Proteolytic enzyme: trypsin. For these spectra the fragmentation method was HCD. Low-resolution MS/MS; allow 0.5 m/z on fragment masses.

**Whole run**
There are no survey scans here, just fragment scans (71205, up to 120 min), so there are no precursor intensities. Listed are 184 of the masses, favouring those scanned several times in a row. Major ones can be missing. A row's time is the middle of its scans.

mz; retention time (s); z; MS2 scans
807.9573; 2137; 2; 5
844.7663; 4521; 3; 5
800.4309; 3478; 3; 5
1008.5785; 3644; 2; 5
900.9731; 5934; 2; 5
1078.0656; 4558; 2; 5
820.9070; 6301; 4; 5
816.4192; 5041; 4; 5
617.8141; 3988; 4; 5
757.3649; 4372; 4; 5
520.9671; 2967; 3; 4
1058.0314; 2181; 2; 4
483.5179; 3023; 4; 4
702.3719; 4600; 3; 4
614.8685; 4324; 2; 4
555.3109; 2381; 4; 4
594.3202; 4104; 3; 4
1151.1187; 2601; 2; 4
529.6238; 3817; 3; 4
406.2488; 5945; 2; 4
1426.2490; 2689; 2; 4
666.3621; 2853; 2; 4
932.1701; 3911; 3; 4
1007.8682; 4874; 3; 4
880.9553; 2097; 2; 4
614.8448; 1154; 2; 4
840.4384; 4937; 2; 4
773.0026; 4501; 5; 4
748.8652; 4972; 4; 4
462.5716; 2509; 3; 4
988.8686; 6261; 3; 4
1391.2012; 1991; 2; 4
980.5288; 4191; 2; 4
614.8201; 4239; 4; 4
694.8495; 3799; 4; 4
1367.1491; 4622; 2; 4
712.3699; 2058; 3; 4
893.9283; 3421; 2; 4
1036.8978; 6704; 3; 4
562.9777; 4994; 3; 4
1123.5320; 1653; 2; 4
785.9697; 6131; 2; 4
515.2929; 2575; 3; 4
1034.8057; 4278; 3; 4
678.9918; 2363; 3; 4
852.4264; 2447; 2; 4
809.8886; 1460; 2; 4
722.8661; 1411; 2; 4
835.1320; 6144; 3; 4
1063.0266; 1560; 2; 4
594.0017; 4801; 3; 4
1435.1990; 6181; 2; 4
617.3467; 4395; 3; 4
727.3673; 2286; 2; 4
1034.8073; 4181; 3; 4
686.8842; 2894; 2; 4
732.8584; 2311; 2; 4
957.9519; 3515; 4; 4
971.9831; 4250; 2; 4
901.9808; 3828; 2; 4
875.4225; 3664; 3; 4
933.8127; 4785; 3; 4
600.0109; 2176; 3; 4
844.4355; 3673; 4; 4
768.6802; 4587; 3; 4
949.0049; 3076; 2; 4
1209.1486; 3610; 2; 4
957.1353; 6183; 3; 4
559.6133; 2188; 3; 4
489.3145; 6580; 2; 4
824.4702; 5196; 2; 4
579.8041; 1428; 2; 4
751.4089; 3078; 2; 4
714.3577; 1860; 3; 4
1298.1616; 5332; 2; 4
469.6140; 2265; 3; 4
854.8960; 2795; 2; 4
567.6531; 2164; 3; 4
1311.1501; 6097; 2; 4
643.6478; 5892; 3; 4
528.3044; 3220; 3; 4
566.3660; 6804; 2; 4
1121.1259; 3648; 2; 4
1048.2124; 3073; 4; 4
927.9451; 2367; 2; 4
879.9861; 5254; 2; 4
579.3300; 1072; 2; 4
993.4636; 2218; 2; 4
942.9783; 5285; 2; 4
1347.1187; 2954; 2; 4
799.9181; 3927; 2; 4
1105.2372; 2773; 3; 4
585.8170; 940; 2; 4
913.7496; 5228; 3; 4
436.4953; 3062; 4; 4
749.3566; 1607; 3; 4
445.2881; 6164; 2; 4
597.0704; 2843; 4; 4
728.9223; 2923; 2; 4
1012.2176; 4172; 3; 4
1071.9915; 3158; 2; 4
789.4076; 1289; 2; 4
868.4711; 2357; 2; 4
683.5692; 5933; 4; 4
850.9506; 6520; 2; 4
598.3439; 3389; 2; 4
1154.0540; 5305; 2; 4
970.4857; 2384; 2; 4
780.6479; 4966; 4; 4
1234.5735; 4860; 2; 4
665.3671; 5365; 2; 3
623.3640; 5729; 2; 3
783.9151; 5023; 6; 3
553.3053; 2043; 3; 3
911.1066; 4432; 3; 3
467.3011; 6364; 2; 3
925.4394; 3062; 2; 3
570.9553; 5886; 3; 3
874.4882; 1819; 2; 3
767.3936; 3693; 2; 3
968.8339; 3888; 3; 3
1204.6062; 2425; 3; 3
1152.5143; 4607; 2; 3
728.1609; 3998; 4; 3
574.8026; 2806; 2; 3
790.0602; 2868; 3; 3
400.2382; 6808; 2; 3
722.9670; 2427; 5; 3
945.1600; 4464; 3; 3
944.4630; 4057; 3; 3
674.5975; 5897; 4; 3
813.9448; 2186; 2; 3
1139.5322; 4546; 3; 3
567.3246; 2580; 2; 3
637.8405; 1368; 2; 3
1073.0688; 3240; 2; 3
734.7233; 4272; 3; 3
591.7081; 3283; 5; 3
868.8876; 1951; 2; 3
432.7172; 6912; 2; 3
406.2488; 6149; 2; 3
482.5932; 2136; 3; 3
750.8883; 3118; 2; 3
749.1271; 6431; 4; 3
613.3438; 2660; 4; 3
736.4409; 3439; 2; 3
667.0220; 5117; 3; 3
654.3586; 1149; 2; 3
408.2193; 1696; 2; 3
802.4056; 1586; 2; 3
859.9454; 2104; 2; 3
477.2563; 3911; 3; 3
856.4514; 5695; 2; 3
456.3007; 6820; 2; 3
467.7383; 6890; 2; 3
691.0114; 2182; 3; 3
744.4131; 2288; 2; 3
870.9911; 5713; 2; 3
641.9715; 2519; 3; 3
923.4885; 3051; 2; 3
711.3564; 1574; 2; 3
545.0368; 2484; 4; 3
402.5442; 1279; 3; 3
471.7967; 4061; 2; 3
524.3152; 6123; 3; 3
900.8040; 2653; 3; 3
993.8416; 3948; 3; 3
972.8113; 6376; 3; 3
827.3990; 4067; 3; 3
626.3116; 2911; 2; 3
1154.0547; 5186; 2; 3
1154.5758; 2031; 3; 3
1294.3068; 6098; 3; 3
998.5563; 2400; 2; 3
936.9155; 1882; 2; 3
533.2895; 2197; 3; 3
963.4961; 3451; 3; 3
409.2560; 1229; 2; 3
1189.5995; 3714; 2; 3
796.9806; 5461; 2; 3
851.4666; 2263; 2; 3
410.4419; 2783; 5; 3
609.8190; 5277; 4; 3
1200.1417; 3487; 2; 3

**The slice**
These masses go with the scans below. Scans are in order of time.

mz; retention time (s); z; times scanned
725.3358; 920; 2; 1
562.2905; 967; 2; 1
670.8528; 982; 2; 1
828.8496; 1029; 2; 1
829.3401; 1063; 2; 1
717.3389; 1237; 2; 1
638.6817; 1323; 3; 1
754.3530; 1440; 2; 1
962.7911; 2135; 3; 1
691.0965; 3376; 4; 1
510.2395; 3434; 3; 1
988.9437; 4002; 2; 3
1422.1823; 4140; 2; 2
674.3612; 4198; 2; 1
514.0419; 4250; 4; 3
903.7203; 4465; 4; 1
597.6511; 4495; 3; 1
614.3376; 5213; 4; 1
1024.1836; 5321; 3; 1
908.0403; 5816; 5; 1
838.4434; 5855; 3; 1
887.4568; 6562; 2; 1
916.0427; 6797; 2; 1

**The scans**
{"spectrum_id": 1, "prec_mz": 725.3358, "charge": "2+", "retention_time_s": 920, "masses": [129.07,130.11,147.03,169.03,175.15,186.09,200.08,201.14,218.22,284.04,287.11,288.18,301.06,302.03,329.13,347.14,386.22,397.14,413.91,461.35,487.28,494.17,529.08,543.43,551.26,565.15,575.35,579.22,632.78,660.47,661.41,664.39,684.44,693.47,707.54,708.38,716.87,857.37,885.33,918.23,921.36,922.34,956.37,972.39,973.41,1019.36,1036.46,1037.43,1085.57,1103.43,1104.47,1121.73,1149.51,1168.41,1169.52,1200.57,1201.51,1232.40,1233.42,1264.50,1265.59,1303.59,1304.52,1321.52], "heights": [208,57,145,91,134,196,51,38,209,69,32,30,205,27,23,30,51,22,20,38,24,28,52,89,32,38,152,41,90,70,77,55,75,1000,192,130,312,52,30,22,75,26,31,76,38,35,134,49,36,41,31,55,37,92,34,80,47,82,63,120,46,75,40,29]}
Possible identities: {"GQDLDEARAM[+15.9949]EAK": "high, 99%"}
Matched peaks:
- 129.07: y1-H2O
- 147.03: y1
- 169.03: b2-NH3
- 186.09: b2
- 200.08: y2-H2O
- 218.22: y2
- 284.04: b3-NH3
- 301.06: b3
- 329.13: y3-H2O
- 347.14: y3
- 386.22: a4
- 397.14: b4-NH3
- 461.35: y8^2
- 494.17: y4
- 529.08: b5
- 565.15: y5
- 575.35: y10^2
- 632.78: y11^2
- 857.37: a8
- 885.33: b8
- 921.36: y8
- 922.34: y8 13C
- 956.37: b9
- 1019.36: y9-NH3
- 1036.46: y9
- 1037.43: y9 13C
- 1103.43: b10
- 1104.47: b10 13C
- 1149.51: y10
- 1232.40: b11
- 1233.42: b11 13C
- 1264.50: y11
- 1265.59: y11 13C
- 1303.59: b12
- 1304.52: b12 13C

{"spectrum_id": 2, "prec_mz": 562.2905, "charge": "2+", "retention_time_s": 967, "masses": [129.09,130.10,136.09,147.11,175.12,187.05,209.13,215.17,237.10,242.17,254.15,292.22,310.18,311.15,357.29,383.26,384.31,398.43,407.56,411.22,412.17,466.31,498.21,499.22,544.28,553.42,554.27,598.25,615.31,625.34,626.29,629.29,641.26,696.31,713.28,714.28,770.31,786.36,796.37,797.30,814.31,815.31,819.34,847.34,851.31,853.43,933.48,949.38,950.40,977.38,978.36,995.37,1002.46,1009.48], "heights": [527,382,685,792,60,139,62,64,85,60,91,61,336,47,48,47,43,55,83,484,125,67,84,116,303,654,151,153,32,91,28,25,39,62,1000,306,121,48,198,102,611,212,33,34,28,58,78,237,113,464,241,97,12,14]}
Possible identities: {"NREVVDTYK": "high, 99%"}
Matched peaks:
- 129.09: y1-H2O
- 136.09: imm Y
- 147.11: y1
- 254.15: b2-NH3
- 292.22: y2-H2O
- 310.18: y2
- 383.26: b3-NH3
- 407.56: b7^2
- 411.22: y3
- 412.17: y3 13C
- 499.22: b4
- 553.42: parent-H2O^2
- 598.25: b5
- 625.34: y5
- 626.29: y5 13C
- 696.31: b6-NH3
- 713.28: b6
- 714.28: b6 13C
- 786.36: a7
- 796.37: b7-H2O
- 814.31: b7
- 815.31: b7 13C
- 853.43: y7
- 949.38: a8
- 977.38: b8
- 978.36: b8 13C
- 1009.48: y8

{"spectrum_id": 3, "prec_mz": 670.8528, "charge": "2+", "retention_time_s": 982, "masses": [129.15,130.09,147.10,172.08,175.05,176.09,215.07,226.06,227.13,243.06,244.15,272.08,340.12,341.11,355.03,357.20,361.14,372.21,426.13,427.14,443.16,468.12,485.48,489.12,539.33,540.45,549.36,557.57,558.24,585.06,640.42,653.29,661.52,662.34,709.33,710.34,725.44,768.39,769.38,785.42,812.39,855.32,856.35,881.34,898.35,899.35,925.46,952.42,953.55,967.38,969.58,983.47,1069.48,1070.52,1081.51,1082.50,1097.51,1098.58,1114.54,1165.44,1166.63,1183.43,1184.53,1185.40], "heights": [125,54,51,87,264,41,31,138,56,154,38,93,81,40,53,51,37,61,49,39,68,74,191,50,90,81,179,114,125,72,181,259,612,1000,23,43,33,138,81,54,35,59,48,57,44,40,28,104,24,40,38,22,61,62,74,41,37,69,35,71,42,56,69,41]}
Possible identities: {"NGAEAITQQRPR": "high, 99%"}
Matched peaks:
- 172.08: b2
- 175.05: y1
- 215.07: a3
- 226.06: b3-NH3
- 243.06: b3
- 272.08: y2
- 355.03: b4-NH3
- 372.21: b4
- 426.13: b5-NH3
- 443.16: b5
- 485.48: y8^2
- 539.33: y4-NH3 or b6-NH3
- 661.52: parent-H2O^2
- 768.39: y6-NH3 or b8-NH3
- 952.42: y8-NH3
- 953.55: y8-NH3 13C
- 969.58: y8
- 1069.48: b10
- 1081.51: y9-NH3
- 1082.50: y9-NH3 13C
- 1098.58: y9

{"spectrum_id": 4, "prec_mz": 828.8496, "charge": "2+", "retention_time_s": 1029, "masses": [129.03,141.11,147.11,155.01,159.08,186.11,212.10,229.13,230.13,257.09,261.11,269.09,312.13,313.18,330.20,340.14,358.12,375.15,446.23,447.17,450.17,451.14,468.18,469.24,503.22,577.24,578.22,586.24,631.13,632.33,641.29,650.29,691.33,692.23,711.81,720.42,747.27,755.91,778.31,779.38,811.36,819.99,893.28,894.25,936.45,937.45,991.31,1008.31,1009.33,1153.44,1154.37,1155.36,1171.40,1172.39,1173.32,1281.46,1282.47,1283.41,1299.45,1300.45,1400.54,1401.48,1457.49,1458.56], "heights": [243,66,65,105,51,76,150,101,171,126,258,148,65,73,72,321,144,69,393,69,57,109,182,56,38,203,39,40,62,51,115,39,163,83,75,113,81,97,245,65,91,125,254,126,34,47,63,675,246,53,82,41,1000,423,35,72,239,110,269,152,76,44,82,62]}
Possible identities: {"GAAGTQYDDSNMGQNK": "high, 99%"}
Matched peaks:
- 129.03: b2
- 147.11: y1
- 229.13: a4
- 257.09: b4
- 261.11: y2
- 330.20: a5
- 340.14: b5-H2O
- 358.12: b5
- 446.23: y4
- 468.18: b6-H2O
- 577.24: y5
- 578.22: y5 13C
- 586.24: y10^2
- 631.13: b7-H2O
- 641.29: y11-H2O^2
- 650.29: y11^2
- 691.33: y6
- 692.23: y6 13C
- 720.42: y13-H2O^2
- 747.27: b8-NH3
- 755.91: y14-H2O^2
- 778.31: y7
- 779.38: y7 13C
- 819.99: parent-H2O^2
- 893.28: y8
- 894.25: y8 13C
- 991.31: y9-NH3
- 1008.31: y9
- 1009.33: y9 13C
- 1153.44: y10-H2O
- 1154.37: y10-NH3
- 1155.36: y10-NH3 13C
- 1171.40: y10
- 1172.39: y10 13C
- 1281.46: y11-H2O
- 1282.47: y11-NH3
- 1283.41: y11-NH3 13C
- 1299.45: y11
- 1300.45: y11 13C
- 1400.54: y12
- 1401.48: y12 13C
- 1457.49: y13
- 1458.56: y13 13C

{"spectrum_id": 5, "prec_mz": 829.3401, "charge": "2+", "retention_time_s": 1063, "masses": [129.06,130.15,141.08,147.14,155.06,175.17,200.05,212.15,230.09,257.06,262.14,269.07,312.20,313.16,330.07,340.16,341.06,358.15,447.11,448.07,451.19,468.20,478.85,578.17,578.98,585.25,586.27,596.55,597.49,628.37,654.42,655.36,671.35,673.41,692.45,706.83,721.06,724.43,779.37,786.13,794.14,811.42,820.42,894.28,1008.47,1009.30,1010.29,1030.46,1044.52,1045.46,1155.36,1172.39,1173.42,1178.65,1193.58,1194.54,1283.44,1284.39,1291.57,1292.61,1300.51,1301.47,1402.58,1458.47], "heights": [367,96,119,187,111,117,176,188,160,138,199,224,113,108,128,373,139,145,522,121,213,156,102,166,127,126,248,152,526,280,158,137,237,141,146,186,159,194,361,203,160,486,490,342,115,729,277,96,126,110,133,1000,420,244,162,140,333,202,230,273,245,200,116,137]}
Against scan 4, this peptide measures about 0.98 Da heavier. Recurring here: that scan's b2, b4, b5 and y1.
Possible identities: {"GAAGTQYDDSNMGQN[+0.9840]K": "high, 98%"}
Matched peaks:
- 129.06: b2
- 147.14: y1
- 200.05: b3
- 257.06: b4
- 262.14: y2
- 330.07: a5
- 340.16: b5-H2O
- 358.15: b5
- 447.11: y4
- 448.07: y4 13C
- 468.20: b6-H2O
- 578.17: y5
- 779.37: y7
- 820.42: parent-H2O^2
- 894.28: y8
- 1009.30: y9
- 1010.29: y9 13C
- 1155.36: y10-NH3
- 1172.39: y10
- 1173.42: y10 13C
- 1283.44: y11-NH3
- 1284.39: y11-NH3 13C
- 1300.51: y11
- 1301.47: y11 13C
- 1458.47: y13

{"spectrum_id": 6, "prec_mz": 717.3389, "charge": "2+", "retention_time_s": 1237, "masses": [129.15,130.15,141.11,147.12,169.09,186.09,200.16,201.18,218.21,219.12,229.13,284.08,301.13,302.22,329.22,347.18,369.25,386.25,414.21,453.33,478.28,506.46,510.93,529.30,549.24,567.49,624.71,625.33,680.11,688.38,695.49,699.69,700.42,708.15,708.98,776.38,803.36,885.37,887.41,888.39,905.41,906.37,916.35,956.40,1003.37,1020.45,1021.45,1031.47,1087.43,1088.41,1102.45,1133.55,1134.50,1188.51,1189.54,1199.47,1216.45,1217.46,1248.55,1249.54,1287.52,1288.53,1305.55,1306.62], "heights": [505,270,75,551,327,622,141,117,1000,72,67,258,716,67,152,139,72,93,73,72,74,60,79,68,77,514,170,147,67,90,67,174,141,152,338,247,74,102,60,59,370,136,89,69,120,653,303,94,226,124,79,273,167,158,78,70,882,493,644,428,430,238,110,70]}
Compared with scan 1, the neutral mass is about 15.99 Da lighter. Recurring here: that scan's b2, b3, b5, b8, b9, y1, y2 and y3. Moved by the same mass: scan 1's b10 to 1087.43, b11 to 1216.45, b12 to 1287.52, y4 to 478.28, y5 to 549.24.
Possible identities: {"GQDLDEARAMEAK": "high, 99%"}
Matched peaks:
- 129.15: y1-H2O
- 147.12: y1
- 169.09: b2-NH3
- 186.09: b2
- 200.16: y2-H2O
- 218.21: y2
- 284.08: b3-NH3
- 301.13: b3
- 329.22: y3-H2O
- 347.18: y3
- 386.25: a4
- 414.21: b4
- 453.33: y8^2
- 478.28: y4
- 510.93: y9^2
- 529.30: b5
- 549.24: y5
- 567.49: y10^2
- 624.71: y11^2
- 688.38: y6-NH3
- 708.15: parent-H2O^2
- 776.38: y7
- 885.37: b8
- 887.41: y8-H2O
- 905.41: y8
- 906.37: y8 13C
- 956.40: b9
- 1003.37: y9-NH3
- 1020.45: y9
- 1021.45: y9 13C
- 1087.43: b10
- 1088.41: b10 13C
- 1133.55: y10
- 1134.50: y10 13C
- 1188.51: a11
- 1199.47: b11-NH3
- 1216.45: b11
- 1217.46: b11 13C
- 1248.55: y11
- 1249.54: y11 13C
- 1287.52: b12
- 1288.53: b12 13C

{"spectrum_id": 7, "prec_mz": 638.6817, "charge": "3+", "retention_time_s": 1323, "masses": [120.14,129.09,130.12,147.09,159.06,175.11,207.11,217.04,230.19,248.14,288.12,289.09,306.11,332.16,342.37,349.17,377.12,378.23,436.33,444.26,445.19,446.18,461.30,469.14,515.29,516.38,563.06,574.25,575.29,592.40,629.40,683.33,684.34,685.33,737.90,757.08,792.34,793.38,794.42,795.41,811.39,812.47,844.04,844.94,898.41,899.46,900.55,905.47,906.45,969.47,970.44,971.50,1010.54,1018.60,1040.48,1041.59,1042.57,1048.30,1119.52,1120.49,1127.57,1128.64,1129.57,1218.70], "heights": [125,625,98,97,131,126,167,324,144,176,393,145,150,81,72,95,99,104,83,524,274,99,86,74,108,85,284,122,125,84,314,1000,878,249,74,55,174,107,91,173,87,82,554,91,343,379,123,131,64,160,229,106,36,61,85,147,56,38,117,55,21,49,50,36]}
Possible identities: {"VKPN[+0.9840]QQVTIIDSEGKTR": "medium, 75%", "VKPNQ[+0.9840]QVTIIDSEGKTR": "very low, 10%", "VKPNQQ[+0.9840]VTIIDSEGKTR": "very low, 10%"}
Matched peaks for the leading candidate:
- 175.11: y1
- 444.26: y4-NH3 or y8-H2O^2
- 461.30: y4
- 563.06: y15^3
- 737.90: y13^2
- 792.34: y7
- 793.38: y7 13C
- 795.41: b7 or y14^2
- 844.04: y15^2
- 905.47: y8
- 906.45: y8 13C
- 1018.60: y9
- 1119.52: y10
- 1120.49: y10 13C
- 1218.70: y11

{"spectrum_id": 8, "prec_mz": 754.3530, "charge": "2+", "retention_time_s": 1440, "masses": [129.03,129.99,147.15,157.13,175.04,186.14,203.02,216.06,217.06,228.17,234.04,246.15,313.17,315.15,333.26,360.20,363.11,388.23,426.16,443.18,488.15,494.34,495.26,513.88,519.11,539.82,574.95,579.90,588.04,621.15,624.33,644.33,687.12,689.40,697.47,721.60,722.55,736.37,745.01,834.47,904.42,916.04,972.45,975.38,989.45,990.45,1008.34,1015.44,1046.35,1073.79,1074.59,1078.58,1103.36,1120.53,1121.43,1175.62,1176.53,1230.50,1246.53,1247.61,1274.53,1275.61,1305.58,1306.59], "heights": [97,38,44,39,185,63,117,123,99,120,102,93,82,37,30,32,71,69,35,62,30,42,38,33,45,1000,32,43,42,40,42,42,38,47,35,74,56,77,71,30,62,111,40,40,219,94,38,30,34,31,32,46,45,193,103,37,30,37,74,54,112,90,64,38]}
Possible identities: {"MAGQMGNERVTVQS": "high, 99%"}
Matched peaks:
- 175.04: a2
- 203.02: b2
- 216.06: y2-H2O
- 234.04: y2
- 315.15: y3-H2O
- 333.26: y3
- 360.20: a4
- 388.23: b4
- 519.11: b5
- 689.40: y6
- 972.45: y9-NH3
- 975.38: b9
- 989.45: y9
- 990.45: y9 13C
- 1074.59: b10
- 1120.53: y10
- 1121.43: y10 13C
- 1175.62: b11
- 1176.53: b11 13C
- 1230.50: y11-H2O
- 1246.53: a12
- 1274.53: b12
- 1275.61: b12 13C
- 1305.58: y12
- 1306.59: y12 13C

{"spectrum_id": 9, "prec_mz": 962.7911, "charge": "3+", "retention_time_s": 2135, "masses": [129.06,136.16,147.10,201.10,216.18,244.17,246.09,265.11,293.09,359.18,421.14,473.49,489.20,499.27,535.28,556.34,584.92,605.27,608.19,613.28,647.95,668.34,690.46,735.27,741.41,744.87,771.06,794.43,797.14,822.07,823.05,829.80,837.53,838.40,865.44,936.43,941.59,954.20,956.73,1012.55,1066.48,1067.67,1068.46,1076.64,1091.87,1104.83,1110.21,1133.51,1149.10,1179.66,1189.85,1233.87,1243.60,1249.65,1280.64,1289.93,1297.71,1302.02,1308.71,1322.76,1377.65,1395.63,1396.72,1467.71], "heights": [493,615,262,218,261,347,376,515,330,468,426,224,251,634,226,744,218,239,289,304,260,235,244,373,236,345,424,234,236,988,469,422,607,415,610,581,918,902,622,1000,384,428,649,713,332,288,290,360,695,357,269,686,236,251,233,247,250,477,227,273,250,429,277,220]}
Possible identities: {"YEQSNLQAASEAQASELTTNGHGPPASK": "high, 99%"}
Matched peaks:
- 129.06: y1-H2O
- 136.16: imm Y
- 147.10: y1
- 216.18: y2-H2O
- 265.11: a2
- 293.09: b2
- 421.14: b3
- 499.27: y5
- 556.34: y6
- 605.27: b5-NH3
- 735.27: b6
- 865.44: y26^3
- 941.59: y19^2
- 956.73: parent-H2O^3
- 1012.55: y21^2
- 1066.48: y11
- 1076.64: y22^2
- 1133.51: y23^2
- 1179.66: y12
- 1189.85: y24^2
- 1233.87: y25^2
- 1297.71: y26^2
- 1308.71: y13
- 1377.65: y14-H2O
- 1395.63: y14
- 1396.72: y14 13C

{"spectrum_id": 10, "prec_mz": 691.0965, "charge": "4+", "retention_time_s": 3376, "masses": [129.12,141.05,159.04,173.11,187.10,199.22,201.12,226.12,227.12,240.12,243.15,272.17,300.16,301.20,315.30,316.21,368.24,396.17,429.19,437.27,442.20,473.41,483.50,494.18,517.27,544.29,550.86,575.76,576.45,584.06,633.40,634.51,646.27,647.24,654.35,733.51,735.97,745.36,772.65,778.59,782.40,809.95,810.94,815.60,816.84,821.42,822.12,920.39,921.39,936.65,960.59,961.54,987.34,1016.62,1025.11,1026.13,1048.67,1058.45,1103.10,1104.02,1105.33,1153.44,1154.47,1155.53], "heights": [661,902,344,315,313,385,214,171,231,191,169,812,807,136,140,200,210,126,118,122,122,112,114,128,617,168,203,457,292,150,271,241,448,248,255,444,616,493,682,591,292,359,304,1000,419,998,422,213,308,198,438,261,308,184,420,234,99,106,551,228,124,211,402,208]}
Possible identities: {"LWEQGVEGIEKYNDINKVEPMNR": "high, 99%"}
Matched peaks:
- 159.04: imm W
- 272.17: a2
- 300.16: b2
- 429.19: b3
- 437.27: y7^2
- 494.18: y8^2
- 517.27: y4
- 550.86: y9^2
- 584.06: y14^3
- 646.27: y5
- 647.24: y5 13C
- 735.97: y19^3
- 745.36: y6
- 778.59: y20^3
- 821.42: y21^3
- 960.59: y16^2
- 987.34: y8
- 1025.11: y17^2
- 1058.45: b18^2
- 1103.10: y19^2

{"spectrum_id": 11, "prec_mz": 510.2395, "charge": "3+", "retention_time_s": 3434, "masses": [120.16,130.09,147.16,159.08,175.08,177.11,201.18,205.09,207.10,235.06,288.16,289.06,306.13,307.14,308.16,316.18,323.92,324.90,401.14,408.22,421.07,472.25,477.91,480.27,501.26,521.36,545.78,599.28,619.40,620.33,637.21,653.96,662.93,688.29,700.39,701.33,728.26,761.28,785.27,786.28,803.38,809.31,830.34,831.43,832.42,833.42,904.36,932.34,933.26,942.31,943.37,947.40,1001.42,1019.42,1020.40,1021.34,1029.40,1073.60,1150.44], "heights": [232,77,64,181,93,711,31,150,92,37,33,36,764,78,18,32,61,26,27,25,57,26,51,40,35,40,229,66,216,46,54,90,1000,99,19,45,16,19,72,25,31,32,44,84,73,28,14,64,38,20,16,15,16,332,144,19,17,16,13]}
Possible identities: {"GFSFMRDGPLDMR": "high, 99%"}
Matched peaks:
- 120.16: imm F
- 175.08: y1
- 177.11: a2
- 205.09: b2
- 288.16: y2-H2O
- 289.06: y2-NH3
- 306.13: y2
- 316.18: y5^2
- 480.27: y8^2
- 545.78: y9^2 or b10-H2O^2
- 619.40: y10^2
- 653.96: y11-H2O^2
- 662.93: y11^2
- 688.29: y6
- 803.38: y7

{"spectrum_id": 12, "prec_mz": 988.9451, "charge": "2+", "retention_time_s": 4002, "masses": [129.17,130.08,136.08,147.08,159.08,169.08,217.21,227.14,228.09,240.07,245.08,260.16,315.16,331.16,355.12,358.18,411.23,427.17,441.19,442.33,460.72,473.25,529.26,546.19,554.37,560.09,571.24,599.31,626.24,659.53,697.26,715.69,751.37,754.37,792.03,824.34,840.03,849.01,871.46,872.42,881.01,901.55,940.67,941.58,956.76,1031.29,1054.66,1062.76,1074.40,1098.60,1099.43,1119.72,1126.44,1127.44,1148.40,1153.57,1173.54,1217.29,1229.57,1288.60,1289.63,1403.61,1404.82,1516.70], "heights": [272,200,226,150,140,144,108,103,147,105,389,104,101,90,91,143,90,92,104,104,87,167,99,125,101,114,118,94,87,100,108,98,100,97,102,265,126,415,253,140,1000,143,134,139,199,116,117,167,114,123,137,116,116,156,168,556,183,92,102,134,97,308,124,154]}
Possible identities: {"SEPM[+15.9949]LN[+0.9840]DTESYFNTAIK": "fairly high, 95%"}
Matched peaks:
- 129.17: y1-H2O
- 136.08: imm Y
- 147.08: y1
- 217.21: b2
- 260.16: y2
- 331.16: y3
- 529.26: y5-NH3
- 546.19: y5 or a5
- 881.01: y15^2
- 1173.54: y10
- 1288.60: y11
- 1289.63: y11 13C
- 1403.61: y12
- 1516.70: y13

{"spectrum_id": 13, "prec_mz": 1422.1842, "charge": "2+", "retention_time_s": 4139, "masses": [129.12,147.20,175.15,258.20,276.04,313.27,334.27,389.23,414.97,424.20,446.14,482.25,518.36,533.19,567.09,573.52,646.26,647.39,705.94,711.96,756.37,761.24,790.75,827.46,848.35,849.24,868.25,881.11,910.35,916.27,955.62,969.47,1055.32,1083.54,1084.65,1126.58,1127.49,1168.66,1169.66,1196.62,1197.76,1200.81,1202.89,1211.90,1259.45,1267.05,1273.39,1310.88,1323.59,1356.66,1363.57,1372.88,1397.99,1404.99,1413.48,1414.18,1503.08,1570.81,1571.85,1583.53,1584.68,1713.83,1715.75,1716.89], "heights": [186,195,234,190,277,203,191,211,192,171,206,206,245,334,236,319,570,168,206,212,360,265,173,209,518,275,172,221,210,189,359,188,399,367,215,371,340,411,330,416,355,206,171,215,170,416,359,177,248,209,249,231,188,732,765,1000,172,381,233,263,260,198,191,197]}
Possible identities: {"STIGRQLAQQLNMEFYDSDQEIEK": "high, 99%"}
Matched peaks:
- 129.12: y1-H2O
- 147.20: y1
- 276.04: y2
- 389.23: y3
- 518.36: y4
- 646.26: y5
- 647.39: y5 13C
- 756.37: b7
- 761.24: y6
- 827.46: b8
- 848.35: y7
- 849.24: y7 13C
- 881.11: y14^2
- 955.62: b9
- 1083.54: b10
- 1084.65: b10 13C
- 1126.58: y9
- 1168.66: a11
- 1196.62: b11
- 1197.76: b11 13C
- 1273.39: y10
- 1310.88: b12
- 1413.48: parent-H2O^2
- 1570.81: b14
- 1571.85: b14 13C

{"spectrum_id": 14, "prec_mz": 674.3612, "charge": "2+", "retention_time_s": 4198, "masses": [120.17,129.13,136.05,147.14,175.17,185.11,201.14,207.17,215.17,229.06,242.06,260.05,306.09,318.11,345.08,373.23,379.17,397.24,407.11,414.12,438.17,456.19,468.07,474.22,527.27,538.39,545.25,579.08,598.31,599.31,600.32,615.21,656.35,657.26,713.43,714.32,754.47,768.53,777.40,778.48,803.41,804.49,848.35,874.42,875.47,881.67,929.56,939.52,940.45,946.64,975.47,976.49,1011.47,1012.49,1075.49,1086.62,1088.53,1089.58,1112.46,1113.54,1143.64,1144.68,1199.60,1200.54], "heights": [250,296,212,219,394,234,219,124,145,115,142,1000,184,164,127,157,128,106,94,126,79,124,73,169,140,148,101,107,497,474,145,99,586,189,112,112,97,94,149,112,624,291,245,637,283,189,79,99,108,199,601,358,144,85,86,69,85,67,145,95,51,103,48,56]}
Possible identities: {"SGDLTAFGPELLK": "high, 99%"}
Matched peaks:
- 120.17: imm F
- 129.13: y1-H2O
- 147.14: y1
- 242.06: b3-H2O
- 260.05: b3
- 345.08: a4
- 373.23: y3
- 438.17: y8^2
- 456.19: b5-H2O
- 474.22: b5
- 527.27: b6-H2O
- 545.25: b6
- 656.35: y6
- 657.26: y6 13C
- 803.41: y7
- 804.49: y7 13C
- 874.42: y8
- 875.47: y8 13C
- 975.47: y9
- 976.49: y9 13C
- 1088.53: b11 or y10

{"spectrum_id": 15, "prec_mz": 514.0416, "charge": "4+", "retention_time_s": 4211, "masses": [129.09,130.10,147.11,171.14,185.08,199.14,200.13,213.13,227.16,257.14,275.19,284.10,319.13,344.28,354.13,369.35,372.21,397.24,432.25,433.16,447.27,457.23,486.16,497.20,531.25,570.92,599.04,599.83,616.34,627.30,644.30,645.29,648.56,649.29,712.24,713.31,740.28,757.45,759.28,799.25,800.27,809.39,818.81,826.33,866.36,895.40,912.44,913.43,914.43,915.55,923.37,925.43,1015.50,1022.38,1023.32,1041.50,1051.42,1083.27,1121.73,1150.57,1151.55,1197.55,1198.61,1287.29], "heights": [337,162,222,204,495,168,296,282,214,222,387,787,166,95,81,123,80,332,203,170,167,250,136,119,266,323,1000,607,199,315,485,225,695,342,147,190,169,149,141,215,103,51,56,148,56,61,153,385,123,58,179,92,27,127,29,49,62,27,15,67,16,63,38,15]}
Possible identities: {"LVGFNLLVGGGLSIEHGN[+0.9840]KK": "high, 98%"}
Matched peaks:
- 129.09: y1-H2O
- 147.11: y1
- 185.08: a2
- 213.13: b2
- 257.14: y2-H2O
- 275.19: y2
- 372.21: y3-H2O
- 447.27: y4
- 457.23: y8^2 or b9^2
- 486.16: b10^2
- 531.25: b5
- 570.92: y11^2 or b12^2
- 599.04: y12^2
- 616.34: a6
- 627.30: b6-NH3
- 644.30: b6
- 645.29: b6 13C
- 648.56: y13^2
- 713.31: y6
- 757.45: b7
- 809.39: y7-NH3
- 818.81: y16^2
- 826.33: y7
- 895.40: y8-H2O
- 912.44: y18-NH3^2 or y18-H2O^2
- 913.43: y8
- 914.43: y8 13C
- 1197.55: y12
- 1198.61: y12 13C

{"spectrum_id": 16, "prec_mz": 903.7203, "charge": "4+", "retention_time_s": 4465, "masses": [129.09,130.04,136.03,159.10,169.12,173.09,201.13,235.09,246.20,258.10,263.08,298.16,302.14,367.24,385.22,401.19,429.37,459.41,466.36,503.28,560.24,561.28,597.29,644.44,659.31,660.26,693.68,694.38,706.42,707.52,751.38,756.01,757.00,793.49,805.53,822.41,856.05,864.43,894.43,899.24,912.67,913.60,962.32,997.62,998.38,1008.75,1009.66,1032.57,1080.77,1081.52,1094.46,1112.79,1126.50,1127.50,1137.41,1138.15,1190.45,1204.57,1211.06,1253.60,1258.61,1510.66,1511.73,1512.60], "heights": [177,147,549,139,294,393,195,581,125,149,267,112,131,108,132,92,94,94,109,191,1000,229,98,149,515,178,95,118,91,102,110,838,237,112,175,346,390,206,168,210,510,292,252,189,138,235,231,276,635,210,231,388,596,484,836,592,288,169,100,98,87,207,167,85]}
Possible identities: no peptide assigned

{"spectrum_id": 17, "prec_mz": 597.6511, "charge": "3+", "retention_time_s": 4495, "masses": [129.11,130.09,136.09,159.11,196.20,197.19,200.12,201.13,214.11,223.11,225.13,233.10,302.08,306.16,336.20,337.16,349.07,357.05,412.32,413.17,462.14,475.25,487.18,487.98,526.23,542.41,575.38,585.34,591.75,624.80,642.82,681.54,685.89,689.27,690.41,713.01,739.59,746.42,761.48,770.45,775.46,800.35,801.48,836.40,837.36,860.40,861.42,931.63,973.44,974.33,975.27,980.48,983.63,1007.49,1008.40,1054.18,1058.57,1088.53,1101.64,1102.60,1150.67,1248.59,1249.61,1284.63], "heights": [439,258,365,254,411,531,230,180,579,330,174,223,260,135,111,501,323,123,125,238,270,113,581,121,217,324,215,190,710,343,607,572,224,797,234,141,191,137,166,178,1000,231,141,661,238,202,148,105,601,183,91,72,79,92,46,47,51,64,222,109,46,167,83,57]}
Possible identities: {"QIGMIFQHFNLLSSR": "high, 99%"}
Matched peaks:
- 214.11: a2
- 225.13: b2-NH3
- 349.07: y3
- 413.17: b4-NH3
- 462.14: y4
- 487.18: y8^2
- 526.23: b5-NH3
- 575.38: y5
- 591.75: parent-H2O^3
- 624.80: y10^2
- 681.54: y11^2
- 689.27: y6
- 690.41: y6 13C
- 713.01: b12-H2O^2
- 775.46: y13^2
- 836.40: y7
- 837.36: y7 13C
- 973.44: y8
- 974.33: y8 13C
- 1101.64: y9
- 1102.60: y9 13C
- 1248.59: y10
- 1249.61: y10 13C

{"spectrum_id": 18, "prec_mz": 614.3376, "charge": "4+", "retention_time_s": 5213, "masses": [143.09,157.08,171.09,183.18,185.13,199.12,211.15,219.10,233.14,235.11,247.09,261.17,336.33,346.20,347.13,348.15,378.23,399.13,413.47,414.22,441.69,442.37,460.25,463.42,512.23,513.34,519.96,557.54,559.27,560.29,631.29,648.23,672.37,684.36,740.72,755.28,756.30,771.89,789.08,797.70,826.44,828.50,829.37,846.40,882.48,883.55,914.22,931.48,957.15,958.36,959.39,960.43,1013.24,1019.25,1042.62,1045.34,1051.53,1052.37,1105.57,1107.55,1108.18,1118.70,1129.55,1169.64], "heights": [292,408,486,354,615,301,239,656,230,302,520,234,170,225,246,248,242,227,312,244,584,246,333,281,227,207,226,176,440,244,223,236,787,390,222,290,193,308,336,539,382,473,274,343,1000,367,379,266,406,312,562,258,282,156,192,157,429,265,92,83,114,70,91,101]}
Possible identities: not identified

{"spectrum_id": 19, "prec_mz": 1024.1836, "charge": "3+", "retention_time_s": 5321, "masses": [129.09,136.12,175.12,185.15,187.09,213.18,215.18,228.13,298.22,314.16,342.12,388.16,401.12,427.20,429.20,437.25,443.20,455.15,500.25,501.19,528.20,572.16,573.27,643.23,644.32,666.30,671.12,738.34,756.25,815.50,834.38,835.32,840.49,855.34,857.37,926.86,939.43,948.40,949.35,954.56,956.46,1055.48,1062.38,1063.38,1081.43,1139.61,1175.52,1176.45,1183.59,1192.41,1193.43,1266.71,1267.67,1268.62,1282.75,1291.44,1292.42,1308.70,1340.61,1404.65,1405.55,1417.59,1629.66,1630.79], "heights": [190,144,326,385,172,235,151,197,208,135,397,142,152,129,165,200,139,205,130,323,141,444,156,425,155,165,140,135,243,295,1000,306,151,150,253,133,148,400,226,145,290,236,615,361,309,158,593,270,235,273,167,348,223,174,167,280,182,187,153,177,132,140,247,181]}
Possible identities: unknown

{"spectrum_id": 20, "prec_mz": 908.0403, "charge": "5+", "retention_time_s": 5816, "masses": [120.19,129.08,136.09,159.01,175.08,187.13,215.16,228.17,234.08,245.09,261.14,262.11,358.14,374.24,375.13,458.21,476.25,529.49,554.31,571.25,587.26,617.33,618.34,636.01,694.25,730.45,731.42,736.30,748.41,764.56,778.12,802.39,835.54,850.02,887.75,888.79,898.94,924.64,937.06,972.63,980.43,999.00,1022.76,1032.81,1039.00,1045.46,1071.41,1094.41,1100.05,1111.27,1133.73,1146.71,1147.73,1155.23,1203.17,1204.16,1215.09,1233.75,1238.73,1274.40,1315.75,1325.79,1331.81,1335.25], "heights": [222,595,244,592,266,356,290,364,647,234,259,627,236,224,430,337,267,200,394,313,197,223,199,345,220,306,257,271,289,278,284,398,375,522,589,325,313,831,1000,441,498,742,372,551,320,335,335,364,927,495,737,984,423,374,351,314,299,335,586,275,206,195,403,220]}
Possible identities: {"NFITLFTGNETSDTWFNAAIAMNKPWSEKLHDVSEEVHR as its M+1 isotope": "low, 60%", "NFITLFTGN[+0.9840]ETSDTWFNAAIAMNKPWSEKLHDVSEEVHR": "very low, 25%", "NFITLFTGNETSDTWFN[+0.9840]AAIAMNKPWSEKLHDVSEEVHR": "very low, 15%"}
Matched peaks for the leading candidate:
- 120.19: imm F
- 159.01: imm W
- 175.08: y1
- 234.08: a2
- 245.09: b2-NH3
- 262.11: b2
- 358.14: b3-NH3
- 375.13: b3
- 476.25: b4
- 554.31: y9^2
- 736.30: b6
- 850.02: y22^3
- 924.64: y15^2
- 937.06: y24^3
- 999.00: y25^3
- 1032.81: y26^3
- 1100.05: y28^3
- 1111.27: y18^2
- 1133.73: y29^3
- 1146.71: y19^2
- 1203.17: y20^2
- 1233.75: y32^3
- 1238.73: y21^2 or b11
- 1274.40: y22^2
- 1325.79: b12

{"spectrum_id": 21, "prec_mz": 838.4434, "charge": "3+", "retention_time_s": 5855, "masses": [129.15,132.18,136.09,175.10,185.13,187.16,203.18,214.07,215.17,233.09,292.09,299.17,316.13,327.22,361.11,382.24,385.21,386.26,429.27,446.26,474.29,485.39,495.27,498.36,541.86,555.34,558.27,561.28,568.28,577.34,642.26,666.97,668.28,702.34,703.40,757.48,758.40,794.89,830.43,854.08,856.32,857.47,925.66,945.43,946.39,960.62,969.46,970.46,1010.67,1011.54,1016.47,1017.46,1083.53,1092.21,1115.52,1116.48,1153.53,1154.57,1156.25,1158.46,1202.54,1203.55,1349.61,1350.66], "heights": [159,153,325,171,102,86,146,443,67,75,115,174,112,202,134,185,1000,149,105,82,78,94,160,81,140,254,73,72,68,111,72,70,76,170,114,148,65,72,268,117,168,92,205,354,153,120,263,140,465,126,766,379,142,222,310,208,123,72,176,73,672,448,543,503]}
Possible identities: {"ASVYHQAVILALSPFHN[+0.9840]AVYQAL": "medium, 80%", "ASVYHQAVILALSPFHNAVYQ[+0.9840]AL": "very low, 5%"}
Matched peaks for the leading candidate:
- 132.18: y1
- 136.09: imm Y
- 185.13: y2-H2O
- 203.18: y2
- 485.39: b9^2
- 541.86: b10^2
- 558.27: b5
- 568.28: b11-H2O^2
- 577.34: b11^2
- 757.48: b7
- 758.40: b7 13C
- 794.89: b22^3
- 856.32: b8
- 857.47: b8 13C
- 925.66: b17^2
- 969.46: b9
- 970.46: b9 13C
- 1010.67: b19^2
- 1092.21: b20^2
- 1153.53: b11
- 1154.57: b11 13C
- 1156.25: b21^2

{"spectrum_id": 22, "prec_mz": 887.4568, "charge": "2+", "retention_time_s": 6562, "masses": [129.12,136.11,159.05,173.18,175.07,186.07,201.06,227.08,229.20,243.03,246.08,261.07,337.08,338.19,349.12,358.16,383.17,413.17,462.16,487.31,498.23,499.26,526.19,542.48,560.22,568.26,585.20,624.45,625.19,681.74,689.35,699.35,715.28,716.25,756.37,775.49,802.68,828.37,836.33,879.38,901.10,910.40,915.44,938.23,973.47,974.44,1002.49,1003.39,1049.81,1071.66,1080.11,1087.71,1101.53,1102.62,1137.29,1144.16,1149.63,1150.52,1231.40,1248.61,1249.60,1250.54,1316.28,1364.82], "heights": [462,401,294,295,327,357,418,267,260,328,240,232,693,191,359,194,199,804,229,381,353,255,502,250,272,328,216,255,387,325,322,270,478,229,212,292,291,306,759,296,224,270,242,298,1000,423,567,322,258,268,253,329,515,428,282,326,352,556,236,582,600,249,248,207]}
Relative to scan 17, this peptide measures about 17.03 Da lighter. The peaks in common include scan 17's y4, y6, y7, y8, y8^2, y9, y10 and y13^2.
Possible identities: {"[-17.0265]-QIGMIFQHFNLLSSR": "high, 99%"}
Matched peaks:
- 175.07: y1
- 349.12: y3
- 413.17: b4
- 462.16: y4
- 487.31: y8^2
- 498.23: a5
- 526.19: b5
- 689.35: y6
- 775.49: y13^2
- 836.33: y7
- 879.38: parent-NH3^2
- 910.40: a8
- 973.47: y8
- 974.44: y8 13C
- 1101.53: y9
- 1102.62: y9 13C
- 1248.61: y10

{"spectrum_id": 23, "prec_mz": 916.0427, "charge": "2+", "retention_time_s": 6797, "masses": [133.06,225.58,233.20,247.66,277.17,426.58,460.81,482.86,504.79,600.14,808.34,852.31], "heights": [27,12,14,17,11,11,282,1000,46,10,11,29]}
Possible identities: no reliable match

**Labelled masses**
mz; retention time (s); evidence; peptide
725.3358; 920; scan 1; GQDLDEARAM[+15.9949]EAK
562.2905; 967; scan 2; NREVVDTYK
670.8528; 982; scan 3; NGAEAITQQRPR
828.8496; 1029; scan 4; GAAGTQYDDSNMGQNK
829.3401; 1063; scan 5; GAAGTQYDDSNMGQN[+0.9840]K
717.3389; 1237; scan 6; GQDLDEARAMEAK
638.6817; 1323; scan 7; VKPN[+0.9840]QQVTIIDSEGKTR (site uncertain)
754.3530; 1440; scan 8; MAGQMGNERVTVQS
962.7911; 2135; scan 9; YEQSNLQAASEAQASELTTNGHGPPASK
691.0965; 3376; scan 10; LWEQGVEGIEKYNDINKVEPMNR
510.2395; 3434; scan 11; GFSFMRDGPLDMR
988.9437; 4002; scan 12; SEPM[+15.9949]LN[+0.9840]DTESYFNTAIK
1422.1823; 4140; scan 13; STIGRQLAQQLNMEFYDSDQEIEK
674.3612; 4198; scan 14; SGDLTAFGPELLK
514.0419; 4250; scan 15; LVGFNLLVGGGLSIEHGN[+0.9840]KK
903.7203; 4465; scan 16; unassigned
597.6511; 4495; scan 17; QIGMIFQHFNLLSSR
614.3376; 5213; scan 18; unassigned
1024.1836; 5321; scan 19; unassigned
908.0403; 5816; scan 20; NFITLFTGNETSDTWFNAAIAMNKPWSEKLHDVSEEVHR as its M+1 isotope (uncertain)
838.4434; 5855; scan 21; ASVYHQAVILALSPFHN[+0.9840]AVYQAL (site uncertain)
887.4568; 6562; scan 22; [-17.0265]-QIGMIFQHFNLLSSR
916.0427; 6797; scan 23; unassigned